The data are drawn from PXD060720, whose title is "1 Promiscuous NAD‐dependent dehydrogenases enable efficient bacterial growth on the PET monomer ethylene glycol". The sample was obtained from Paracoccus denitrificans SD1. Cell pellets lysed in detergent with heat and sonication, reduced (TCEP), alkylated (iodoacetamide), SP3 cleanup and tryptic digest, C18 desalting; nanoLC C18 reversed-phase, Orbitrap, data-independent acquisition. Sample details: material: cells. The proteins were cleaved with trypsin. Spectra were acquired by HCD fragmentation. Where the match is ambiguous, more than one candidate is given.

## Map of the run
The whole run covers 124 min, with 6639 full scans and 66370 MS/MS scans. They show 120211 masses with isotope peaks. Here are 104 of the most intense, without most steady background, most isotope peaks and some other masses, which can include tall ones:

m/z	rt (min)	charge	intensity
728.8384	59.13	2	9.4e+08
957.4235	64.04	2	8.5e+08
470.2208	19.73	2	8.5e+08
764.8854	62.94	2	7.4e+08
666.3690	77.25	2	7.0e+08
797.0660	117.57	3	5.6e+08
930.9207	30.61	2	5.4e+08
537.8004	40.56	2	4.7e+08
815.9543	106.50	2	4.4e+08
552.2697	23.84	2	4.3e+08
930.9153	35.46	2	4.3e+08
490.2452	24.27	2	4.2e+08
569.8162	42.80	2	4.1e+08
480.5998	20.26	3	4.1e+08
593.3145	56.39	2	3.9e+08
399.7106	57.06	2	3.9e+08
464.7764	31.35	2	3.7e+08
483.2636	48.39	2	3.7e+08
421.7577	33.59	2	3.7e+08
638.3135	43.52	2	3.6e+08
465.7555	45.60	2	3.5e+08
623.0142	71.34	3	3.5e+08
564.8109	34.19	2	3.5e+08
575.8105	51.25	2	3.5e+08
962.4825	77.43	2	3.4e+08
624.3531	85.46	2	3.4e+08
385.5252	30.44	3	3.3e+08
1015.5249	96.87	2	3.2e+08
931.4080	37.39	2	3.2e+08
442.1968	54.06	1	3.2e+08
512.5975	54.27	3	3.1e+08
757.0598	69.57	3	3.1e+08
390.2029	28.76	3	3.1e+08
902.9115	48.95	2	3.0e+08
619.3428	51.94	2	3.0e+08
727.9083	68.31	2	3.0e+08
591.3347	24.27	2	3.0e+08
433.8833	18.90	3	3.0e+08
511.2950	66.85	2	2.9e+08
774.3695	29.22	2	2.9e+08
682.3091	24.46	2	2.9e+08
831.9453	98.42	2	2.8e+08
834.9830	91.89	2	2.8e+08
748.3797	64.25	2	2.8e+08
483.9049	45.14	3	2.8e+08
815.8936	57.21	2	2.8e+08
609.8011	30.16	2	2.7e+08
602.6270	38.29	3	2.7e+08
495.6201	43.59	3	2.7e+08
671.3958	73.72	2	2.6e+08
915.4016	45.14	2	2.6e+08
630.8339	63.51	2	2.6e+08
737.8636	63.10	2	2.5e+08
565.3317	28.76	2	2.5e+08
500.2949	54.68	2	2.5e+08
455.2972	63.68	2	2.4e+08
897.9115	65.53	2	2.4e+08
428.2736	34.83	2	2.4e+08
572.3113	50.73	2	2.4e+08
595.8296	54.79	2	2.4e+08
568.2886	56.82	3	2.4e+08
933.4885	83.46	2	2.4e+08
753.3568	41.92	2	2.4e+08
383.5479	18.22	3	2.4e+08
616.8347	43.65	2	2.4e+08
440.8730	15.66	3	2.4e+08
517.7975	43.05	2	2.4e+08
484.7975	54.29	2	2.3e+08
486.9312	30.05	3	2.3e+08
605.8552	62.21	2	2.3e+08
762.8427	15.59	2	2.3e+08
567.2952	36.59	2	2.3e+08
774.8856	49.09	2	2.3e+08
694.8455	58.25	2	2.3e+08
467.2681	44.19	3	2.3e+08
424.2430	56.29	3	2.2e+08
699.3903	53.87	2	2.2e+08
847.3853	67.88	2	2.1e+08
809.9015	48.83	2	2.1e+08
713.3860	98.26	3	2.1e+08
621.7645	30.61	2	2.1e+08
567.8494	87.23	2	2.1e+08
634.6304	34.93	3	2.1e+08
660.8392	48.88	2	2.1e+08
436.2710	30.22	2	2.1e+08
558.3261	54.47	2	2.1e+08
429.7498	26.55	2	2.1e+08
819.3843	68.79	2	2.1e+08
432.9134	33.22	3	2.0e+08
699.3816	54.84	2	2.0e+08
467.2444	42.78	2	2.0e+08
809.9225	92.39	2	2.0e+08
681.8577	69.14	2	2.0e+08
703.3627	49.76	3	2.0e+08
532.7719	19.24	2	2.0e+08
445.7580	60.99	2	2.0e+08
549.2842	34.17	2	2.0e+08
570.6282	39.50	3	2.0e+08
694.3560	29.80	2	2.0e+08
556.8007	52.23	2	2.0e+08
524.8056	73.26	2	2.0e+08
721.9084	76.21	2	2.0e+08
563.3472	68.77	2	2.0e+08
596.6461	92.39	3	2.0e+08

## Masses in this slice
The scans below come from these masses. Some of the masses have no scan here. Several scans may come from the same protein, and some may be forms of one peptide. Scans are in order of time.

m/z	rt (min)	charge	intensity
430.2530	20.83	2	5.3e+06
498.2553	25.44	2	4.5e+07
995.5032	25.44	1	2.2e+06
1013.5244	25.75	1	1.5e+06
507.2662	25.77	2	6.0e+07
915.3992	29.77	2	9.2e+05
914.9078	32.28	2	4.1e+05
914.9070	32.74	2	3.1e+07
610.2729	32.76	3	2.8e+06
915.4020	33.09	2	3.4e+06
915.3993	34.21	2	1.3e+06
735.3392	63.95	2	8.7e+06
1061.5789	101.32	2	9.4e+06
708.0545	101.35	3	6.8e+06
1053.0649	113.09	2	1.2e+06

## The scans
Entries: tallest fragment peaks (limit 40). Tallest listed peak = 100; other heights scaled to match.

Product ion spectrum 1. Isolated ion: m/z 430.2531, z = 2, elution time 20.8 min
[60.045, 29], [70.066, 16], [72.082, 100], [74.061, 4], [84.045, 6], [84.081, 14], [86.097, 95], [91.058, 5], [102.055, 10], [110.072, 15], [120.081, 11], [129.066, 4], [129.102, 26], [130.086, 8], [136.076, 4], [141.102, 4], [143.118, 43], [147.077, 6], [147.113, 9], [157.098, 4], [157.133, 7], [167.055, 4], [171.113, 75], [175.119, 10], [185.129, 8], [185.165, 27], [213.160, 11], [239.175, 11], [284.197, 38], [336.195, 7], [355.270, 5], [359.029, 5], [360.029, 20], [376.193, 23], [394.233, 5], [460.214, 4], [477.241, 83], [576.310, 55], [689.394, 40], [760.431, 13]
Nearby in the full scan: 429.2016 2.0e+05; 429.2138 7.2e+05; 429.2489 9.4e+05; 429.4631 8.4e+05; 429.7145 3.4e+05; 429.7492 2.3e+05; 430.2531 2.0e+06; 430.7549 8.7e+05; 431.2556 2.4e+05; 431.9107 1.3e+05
Explained peaks:
mz,ion
60.045,immonium S
72.082,immonium V
74.061,immonium T
86.097,immonium L/I
143.118,a2
157.133,internal-AL-CO
171.113,b2
175.119,y1
185.129,internal-AL
185.165,internal-LV-CO
213.160,internal-LV
284.197,b3
336.195,y7-H2O++
376.193,y4
460.214,y5-NH3
477.241,y5
576.310,y6
689.394,y7
760.431,y8
Peptide matches:
1) VALVTGGSR [99%]

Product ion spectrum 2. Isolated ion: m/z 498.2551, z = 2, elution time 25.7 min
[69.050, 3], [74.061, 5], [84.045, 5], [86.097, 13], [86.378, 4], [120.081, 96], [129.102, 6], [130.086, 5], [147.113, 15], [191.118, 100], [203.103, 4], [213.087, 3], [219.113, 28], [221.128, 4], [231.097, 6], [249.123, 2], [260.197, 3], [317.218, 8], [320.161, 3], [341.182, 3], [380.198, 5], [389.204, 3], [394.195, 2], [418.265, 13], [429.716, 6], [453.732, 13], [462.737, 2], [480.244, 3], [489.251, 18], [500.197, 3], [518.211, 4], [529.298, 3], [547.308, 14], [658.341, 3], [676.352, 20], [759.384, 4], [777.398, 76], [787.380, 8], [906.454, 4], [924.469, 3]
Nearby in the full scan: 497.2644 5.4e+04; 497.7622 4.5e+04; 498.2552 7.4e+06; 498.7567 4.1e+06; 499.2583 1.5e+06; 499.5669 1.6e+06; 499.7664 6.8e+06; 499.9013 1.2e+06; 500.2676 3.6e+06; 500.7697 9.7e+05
Explained peaks:
mz,ion
74.061,immonium T
84.045,immonium E-H2O
86.097,immonium L/I
120.081,immonium F
129.102,y1-H2O
130.086,y1-NH3
147.113,y1
191.118,a2
203.103,internal-TE-CO
213.087,internal-TE-H2O
219.113,b2
221.128,internal-FT-CO
231.097,internal-TE
249.123,internal-FT
260.197,y2
317.218,y3
320.161,b3
380.198,y7-H2O++
389.204,y7++
418.265,y4
453.732,y8-H2O++
462.737,y8++
489.251,precursor-H2O++
529.298,y5-H2O
547.308,y5
658.341,y6-H2O
676.352,y6
759.384,y7-H2O
777.398,y7
906.454,y8-H2O
924.469,y8
Peptide matches:
1) AFTEETGIK [99%]

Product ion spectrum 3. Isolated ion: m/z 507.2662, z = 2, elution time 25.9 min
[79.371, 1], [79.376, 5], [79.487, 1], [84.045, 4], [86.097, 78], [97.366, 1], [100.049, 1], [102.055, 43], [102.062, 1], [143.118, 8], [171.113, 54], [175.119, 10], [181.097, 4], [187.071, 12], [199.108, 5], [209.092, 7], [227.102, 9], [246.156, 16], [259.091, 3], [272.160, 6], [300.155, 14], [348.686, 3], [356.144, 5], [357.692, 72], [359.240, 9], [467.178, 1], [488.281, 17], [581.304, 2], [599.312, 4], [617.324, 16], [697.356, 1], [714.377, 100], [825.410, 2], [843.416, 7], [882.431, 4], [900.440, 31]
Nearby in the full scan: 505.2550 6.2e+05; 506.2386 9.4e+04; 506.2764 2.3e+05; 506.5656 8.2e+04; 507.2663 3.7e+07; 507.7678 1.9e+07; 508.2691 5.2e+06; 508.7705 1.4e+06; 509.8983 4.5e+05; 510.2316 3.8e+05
Explained peaks:
mz,ion
84.045,immonium E-H2O
86.097,immonium L/I
102.055,immonium E
143.118,a2
171.113,b2
175.119,y1
187.071,internal-GE
199.108,internal-EP-CO
209.092,internal-EP-H2O
227.102,internal-EP
246.156,y2
259.091,internal-EE
272.160,a3
300.155,b3
348.686,y6-H2O++
356.144,internal-EPE
357.692,y6++
359.240,y3
488.281,y4
599.312,y5-H2O
617.324,y5
697.356,y6-NH3
714.377,y6
825.410,y7-H2O
843.416,y7
882.431,y8-H2O
900.440,y8
Peptide matches:
1) LGEPEEIAR [99%]

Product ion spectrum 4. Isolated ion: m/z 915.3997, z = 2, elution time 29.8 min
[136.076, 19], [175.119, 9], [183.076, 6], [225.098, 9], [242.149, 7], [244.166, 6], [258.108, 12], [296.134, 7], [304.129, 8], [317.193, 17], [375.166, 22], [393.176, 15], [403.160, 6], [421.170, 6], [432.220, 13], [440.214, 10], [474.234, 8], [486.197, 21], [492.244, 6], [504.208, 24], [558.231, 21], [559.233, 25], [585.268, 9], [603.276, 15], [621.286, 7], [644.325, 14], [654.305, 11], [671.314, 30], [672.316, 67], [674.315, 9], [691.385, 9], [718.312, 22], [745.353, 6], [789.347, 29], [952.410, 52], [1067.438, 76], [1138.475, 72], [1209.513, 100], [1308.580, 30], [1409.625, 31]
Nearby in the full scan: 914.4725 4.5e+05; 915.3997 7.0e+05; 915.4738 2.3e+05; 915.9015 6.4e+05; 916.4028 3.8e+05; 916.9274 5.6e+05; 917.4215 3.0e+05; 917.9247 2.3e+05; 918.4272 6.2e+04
Explained peaks:
mz,ion
136.076,immonium Y
175.119,y1
183.076,b2-H2O
242.149,internal-VAA
258.108,b3
317.193,y3
393.176,a4
403.160,b4-H2O
421.170,b4
432.220,y4
504.208,b5-H2O
603.276,b6-H2O
621.286,b6
674.315,b7-H2O
718.312,y7
745.353,b8-H2O
789.347,y8
952.410,y9
1067.438,y10
1138.475,y11
1209.513,y12
1308.580,y13
1409.625,y14
Peptide matches:
1) EAGYTVAAN(deam)YAGNDDAAR [99%]

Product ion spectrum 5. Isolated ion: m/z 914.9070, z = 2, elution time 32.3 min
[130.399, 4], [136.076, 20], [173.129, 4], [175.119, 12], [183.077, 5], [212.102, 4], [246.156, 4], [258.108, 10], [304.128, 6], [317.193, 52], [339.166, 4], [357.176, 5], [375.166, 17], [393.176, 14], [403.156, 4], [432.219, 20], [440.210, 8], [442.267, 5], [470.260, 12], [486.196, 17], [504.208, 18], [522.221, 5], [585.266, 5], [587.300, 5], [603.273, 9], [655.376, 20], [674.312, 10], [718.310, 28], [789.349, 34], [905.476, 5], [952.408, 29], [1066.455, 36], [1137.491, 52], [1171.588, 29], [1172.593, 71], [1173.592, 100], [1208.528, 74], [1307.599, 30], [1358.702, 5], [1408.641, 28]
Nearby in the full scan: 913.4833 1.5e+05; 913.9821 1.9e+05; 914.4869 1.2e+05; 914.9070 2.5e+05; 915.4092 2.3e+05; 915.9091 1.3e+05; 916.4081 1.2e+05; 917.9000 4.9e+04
Relative to scan 4, the neutral mass is about 0.99 Da lighter. Shared peaks include scan 4's b3, y1, y3, y4, y7, y8 and y9. Shifted by that mass: scan 4's y10 to 1066.455, y11 to 1137.491, y12 to 1208.528, y13 to 1307.599, y14 to 1408.641.
Explained peaks:
mz,ion
136.076,immonium Y
175.119,y1
183.077,b2-H2O
246.156,y2
258.108,b3
317.193,y3
393.176,internal-AGYT
432.219,y4
504.208,b5-H2O
522.221,b5
603.273,b6-H2O
674.312,b7-H2O
718.310,y7
789.349,y8
952.408,y9
1066.455,y10
1137.491,y11
1208.528,y12
1307.599,y13
1408.641,y14
Peptide matches:
1) EAGYTVAANYAGNDDAAR [99%]
Probable second peptide in the scan: APSTLGKPPMSAAQVSQR (2+, m/z 913.48): b4 357.176, b5 470.260, b7 655.376, y11 1171.588

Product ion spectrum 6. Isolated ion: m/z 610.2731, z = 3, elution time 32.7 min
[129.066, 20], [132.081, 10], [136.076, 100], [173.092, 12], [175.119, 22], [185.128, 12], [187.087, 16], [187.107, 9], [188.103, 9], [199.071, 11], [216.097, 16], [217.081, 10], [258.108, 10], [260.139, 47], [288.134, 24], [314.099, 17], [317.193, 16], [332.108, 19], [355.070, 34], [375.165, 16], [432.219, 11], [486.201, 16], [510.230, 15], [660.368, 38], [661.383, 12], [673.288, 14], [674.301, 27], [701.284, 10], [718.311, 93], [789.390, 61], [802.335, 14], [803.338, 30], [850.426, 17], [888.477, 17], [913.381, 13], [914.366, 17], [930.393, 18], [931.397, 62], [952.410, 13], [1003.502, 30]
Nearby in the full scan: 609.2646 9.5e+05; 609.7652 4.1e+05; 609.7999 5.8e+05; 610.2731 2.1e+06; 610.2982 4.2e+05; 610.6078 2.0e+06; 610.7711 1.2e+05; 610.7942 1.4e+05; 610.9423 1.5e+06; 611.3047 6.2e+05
Same neutral mass as scan 5, at another charge and at about the same time. The peaks in common include scan 5's b3, y1, y3, y4, y7 and y9.
Explained peaks:
mz,ion
136.076,immonium Y
173.092,a2
175.119,y1
258.108,b3
317.193,y3
432.219,y4
701.284,y7-NH3
718.311,y7
952.410,y9
Peptide matches:
1) EAGYTVAANYAGNDDAAR [90%]

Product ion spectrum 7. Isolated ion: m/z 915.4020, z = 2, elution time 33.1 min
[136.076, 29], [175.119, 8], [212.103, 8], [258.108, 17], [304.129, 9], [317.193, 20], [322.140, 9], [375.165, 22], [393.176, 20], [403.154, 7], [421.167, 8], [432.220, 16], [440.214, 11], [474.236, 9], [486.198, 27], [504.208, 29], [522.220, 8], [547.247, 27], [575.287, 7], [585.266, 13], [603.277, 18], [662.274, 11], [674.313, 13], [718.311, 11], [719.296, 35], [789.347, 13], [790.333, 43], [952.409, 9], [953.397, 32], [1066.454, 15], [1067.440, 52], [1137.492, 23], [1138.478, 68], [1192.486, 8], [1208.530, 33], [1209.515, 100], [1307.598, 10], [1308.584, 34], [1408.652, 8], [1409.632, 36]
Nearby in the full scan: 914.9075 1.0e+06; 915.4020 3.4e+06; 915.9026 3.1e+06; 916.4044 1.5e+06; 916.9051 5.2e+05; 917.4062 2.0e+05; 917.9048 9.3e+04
Same precursor as scan 4, but 3 min later. A modification may sit on another residue here, which would move the fragments between the two sites. Recurring here: scan 4's y1, y3, y4, y10, y11, y12, y13 and y14.
Explained peaks:
mz,ion
136.076,immonium Y
175.119,y1
258.108,b3
304.129,internal-GYT-H2O
317.193,y3
322.140,internal-GYT
393.176,internal-AGYT
432.220,y4
504.208,b5-H2O
522.220,b5
547.247,y5
603.277,b6-H2O
662.274,y6
674.313,b7-H2O
719.296,y7
790.333,y8
953.397,y9
1067.440,y10
1138.478,y11
1192.486,y12-NH3
1209.515,y12
1308.584,y13
1409.632,y14
Peptide matches:
1) EAGYTVAANYAGN(deam)DDAAR [99%]

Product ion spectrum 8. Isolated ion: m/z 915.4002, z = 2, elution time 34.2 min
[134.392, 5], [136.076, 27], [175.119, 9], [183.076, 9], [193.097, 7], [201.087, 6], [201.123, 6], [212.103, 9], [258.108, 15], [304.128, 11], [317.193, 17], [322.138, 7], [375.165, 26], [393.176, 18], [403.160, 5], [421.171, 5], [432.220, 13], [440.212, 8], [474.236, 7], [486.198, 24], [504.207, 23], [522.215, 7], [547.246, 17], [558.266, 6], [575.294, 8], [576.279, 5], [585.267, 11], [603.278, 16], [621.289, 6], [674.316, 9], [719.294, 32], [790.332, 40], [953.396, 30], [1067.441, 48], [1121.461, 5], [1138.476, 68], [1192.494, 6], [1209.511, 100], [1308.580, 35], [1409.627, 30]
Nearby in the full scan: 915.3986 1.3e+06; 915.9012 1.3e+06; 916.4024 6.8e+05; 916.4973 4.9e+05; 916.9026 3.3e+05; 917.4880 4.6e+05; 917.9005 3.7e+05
Same precursor as scan 4, but 4 min later. A modification may sit on another residue here, which would move the fragments between the two sites. Recurring here: scan 4's y1, y3, y4, y10, y11, y12, y13 and y14.
Explained peaks:
mz,ion
136.076,immonium Y
175.119,y1
183.076,b2-H2O
201.087,b2
201.123,internal-TV
258.108,b3
304.128,internal-GYT-H2O
317.193,y3
322.138,internal-GYT
393.176,a4
403.160,b4-H2O
421.171,b4
432.220,y4
504.207,b5-H2O
522.215,b5
547.246,y5
603.278,b6-H2O
621.289,b6
674.316,b7-H2O
719.294,y7
790.332,y8
953.396,y9
1067.441,y10
1138.476,y11
1192.494,y12-NH3
1209.511,y12
1308.580,y13
1409.627,y14
Peptide matches:
1) EAGYTVAANYAGN(deam)DDAAR [98%]

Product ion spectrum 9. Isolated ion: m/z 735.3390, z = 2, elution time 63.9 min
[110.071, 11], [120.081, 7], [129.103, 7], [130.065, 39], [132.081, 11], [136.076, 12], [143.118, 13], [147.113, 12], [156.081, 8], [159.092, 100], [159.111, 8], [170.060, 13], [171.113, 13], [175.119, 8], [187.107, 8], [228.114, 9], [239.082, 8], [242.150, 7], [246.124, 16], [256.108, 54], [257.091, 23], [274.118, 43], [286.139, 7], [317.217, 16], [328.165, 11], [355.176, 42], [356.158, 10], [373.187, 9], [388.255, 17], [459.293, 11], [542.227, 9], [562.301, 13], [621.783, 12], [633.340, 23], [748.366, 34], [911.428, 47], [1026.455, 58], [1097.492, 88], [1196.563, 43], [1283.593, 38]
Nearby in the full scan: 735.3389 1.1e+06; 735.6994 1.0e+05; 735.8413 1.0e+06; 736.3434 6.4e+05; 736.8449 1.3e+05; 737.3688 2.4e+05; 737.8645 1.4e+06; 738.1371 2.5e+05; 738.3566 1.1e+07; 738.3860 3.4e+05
Explained peaks:
mz,ion
129.103,y1-H2O
136.076,immonium Y
143.118,internal-VA-CO
147.113,y1
159.092,immonium W
159.111,internal-SV-CO
171.113,internal-VA
187.107,internal-SV
242.150,internal-AGI
246.124,a2
256.108,b2-H2O
274.118,b2
286.139,internal-VAD
317.217,y3
355.176,b3-H2O
373.187,b3
388.255,y4
459.293,y5
562.301,y6
633.340,y7
748.366,y8
911.428,y9
1026.455,y10
1097.492,y11
1196.563,y12
1283.593,y13
Peptide matches:
1) WSVADYDACAAGIK [90%]

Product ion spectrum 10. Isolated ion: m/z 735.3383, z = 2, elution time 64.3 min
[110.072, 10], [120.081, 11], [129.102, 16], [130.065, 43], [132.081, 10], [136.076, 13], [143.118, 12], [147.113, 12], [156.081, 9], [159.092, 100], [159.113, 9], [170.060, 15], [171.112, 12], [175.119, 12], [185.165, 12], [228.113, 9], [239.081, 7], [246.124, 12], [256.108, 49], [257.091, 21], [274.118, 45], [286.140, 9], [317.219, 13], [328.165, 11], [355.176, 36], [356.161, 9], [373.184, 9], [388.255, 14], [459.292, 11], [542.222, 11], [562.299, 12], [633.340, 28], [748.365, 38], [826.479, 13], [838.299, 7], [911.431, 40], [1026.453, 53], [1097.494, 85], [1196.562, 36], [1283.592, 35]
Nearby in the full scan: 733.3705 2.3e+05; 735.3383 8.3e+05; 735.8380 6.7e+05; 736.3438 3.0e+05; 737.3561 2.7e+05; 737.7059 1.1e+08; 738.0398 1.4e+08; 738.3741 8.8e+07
Same precursor as scan 9 and at about the same time. Shared peaks include scan 9's y6, y7, y8, y9, y10, y11, y12 and y13.
Explained peaks:
mz,ion
129.102,y1-H2O
136.076,immonium Y
143.118,internal-VA-CO
147.113,y1
159.092,immonium W
171.112,internal-VA
246.124,a2
256.108,b2-H2O
274.118,b2
286.140,internal-VAD
317.219,y3
355.176,b3-H2O
373.184,b3
388.255,y4
459.292,y5
562.299,y6
633.340,y7
748.365,y8
911.431,y9
1026.453,y10
1097.494,y11
1196.562,y12
1283.592,y13
Peptide matches:
1) WSVADYDACAAGIK [90%]

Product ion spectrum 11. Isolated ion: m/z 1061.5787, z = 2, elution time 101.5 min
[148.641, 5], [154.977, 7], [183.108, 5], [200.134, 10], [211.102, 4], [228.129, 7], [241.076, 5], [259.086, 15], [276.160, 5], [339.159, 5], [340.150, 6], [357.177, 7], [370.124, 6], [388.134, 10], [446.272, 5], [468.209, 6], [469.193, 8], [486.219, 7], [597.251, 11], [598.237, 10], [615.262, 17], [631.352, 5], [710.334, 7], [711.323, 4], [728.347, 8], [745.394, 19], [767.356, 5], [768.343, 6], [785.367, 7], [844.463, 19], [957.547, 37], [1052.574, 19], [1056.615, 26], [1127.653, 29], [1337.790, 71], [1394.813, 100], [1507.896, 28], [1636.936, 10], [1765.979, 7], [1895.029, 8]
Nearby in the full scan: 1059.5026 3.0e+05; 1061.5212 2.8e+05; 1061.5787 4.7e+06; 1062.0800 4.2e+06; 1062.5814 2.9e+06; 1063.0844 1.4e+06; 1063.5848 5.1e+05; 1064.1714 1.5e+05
Explained peaks:
mz,ion
340.150,b3-NH3
357.177,b3
370.124,internal-EEE-H2O
388.134,internal-EEE
446.272,y4
468.209,b4-H2O
469.193,b4-NH3
486.219,b4
597.251,b5-H2O
598.237,b5-NH3
615.262,b5
631.352,y6
710.334,b6-H2O
711.323,b6-NH3
728.347,b6
745.394,y7
767.356,b7-H2O
768.343,b7-NH3
785.367,b7
844.463,y8
957.547,y9
1052.574,precursor-H2O++
1056.615,y10
1127.653,y11
1337.790,y13
1394.813,y14
1507.896,y15
1636.936,y16
1765.979,y17
1895.029,y18
Peptide matches:
1) QVEEELGPIAVLVNNAGITR [99%]

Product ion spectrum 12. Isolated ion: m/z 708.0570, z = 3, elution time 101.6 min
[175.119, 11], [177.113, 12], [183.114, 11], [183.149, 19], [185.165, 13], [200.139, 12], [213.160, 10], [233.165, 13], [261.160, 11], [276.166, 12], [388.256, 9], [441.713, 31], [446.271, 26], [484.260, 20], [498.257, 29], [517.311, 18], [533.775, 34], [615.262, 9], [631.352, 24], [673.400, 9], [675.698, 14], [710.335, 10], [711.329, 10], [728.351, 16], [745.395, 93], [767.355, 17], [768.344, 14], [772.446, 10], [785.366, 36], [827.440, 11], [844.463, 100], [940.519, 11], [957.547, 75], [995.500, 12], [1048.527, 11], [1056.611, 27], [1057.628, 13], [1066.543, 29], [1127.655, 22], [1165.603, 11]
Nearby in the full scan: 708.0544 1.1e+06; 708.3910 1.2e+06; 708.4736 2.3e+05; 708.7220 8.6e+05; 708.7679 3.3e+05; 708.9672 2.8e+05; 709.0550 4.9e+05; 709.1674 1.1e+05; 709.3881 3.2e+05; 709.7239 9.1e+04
Same neutral mass as scan 11, at another charge and at about the same time. The peaks in common include that scan's b7, y4, y6, y7, y8, y9, y10 and y11.
Explained peaks:
mz,ion
175.119,y1
185.165,internal-VL-CO
200.139,a2
213.160,internal-VL
276.166,y2
446.271,y4
517.311,y5
615.262,b5
631.352,y6
710.335,b6-H2O
728.351,b6
745.395,y7
767.355,b7-H2O
768.344,b7-NH3
785.366,b7
827.440,y8-NH3
844.463,y8
940.519,y9-NH3
957.547,y9
995.500,b9
1048.527,b10-H2O
1056.611,y10
1066.543,b10
1127.655,y11
1165.603,b11
Peptide matches:
1) QVEEELGPIAVLVNNAGITR [99%]

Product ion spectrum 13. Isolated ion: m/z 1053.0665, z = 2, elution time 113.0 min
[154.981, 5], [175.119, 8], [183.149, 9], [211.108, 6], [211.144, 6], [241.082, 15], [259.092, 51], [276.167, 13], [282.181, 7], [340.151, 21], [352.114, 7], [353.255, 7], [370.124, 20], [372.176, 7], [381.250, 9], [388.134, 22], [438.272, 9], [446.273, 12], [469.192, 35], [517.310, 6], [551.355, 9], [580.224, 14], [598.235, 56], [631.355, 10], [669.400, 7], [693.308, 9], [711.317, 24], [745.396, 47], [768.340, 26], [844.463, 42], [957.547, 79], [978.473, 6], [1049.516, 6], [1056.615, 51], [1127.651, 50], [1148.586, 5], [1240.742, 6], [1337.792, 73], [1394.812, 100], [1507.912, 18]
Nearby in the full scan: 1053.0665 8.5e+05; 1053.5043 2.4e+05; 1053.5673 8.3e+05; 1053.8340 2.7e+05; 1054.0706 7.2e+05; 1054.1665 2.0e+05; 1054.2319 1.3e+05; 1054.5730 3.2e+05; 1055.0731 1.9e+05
Against scan 11, this peptide measures about 17.02 Da lighter. Shared peaks include that scan's y6, y7, y8, y9, y10, y11, y13 and y14. Shifted by that mass: that scan's b3 to 340.151, b4 to 469.192, b5 to 598.235, b6 to 711.317, b7 to 768.340.
Explained peaks:
mz,ion
175.119,y1
183.149,internal-PI-CO
211.108,b2
211.144,internal-PI
241.082,internal-EE-H2O
259.092,internal-EE
276.167,y2
282.181,internal-PIA
340.151,b3
370.124,internal-EEE-H2O
372.176,internal-EEL
381.250,internal-LGPI
388.134,internal-EEE
446.273,y4
469.192,b4
517.310,y5
580.224,b5-H2O
598.235,b5
631.355,y6
669.400,y13++
693.308,b6-H2O
711.317,b6
745.396,y7
768.340,b7
844.463,y8
957.547,y9
978.473,b9
1049.516,b10
1056.615,y10
1127.651,y11
1148.586,b11
1240.742,y12
1337.792,y13
1394.812,y14
Peptide matches:
1) (pyro)-QVEEELGPIAVLVNNAGITR [99%]

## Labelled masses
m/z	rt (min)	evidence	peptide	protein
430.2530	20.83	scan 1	VALVTGGSR	phaB
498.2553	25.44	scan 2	AFTEETGIK	phaB
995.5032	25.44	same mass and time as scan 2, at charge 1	AFTEETGIK	phaB
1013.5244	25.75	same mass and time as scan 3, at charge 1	LGEPEEIAR	a variant or close relative of phaB
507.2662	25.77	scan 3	LGEPEEIAR	a variant or close relative of phaB
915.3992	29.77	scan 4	EAGYTVAAN(deam)YAGNDDAAR	phaB
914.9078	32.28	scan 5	EAGYTVAANYAGNDDAAR	phaB
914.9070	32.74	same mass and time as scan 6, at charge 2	EAGYTVAANYAGNDDAAR	phaB
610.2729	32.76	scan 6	EAGYTVAANYAGNDDAAR	phaB
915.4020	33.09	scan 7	EAGYTVAANYAGN(deam)DDAAR	phaB
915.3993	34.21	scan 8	EAGYTVAANYAGN(deam)DDAAR	phaB
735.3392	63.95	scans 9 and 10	WSVADYDACAAGIK	phaB
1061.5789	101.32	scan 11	QVEEELGPIAVLVNNAGITR	phaB
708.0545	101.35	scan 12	QVEEELGPIAVLVNNAGITR	phaB
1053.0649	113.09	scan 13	(pyro)-QVEEELGPIAVLVNNAGITR	phaB

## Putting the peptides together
- Scans 1, 2, 3, 4, 5, 6, 7, 8, 9, 10, 11, 12 and 13: 6 peptides of Acetoacetyl-CoA reductase (phaB, P50204) or of its close relatives.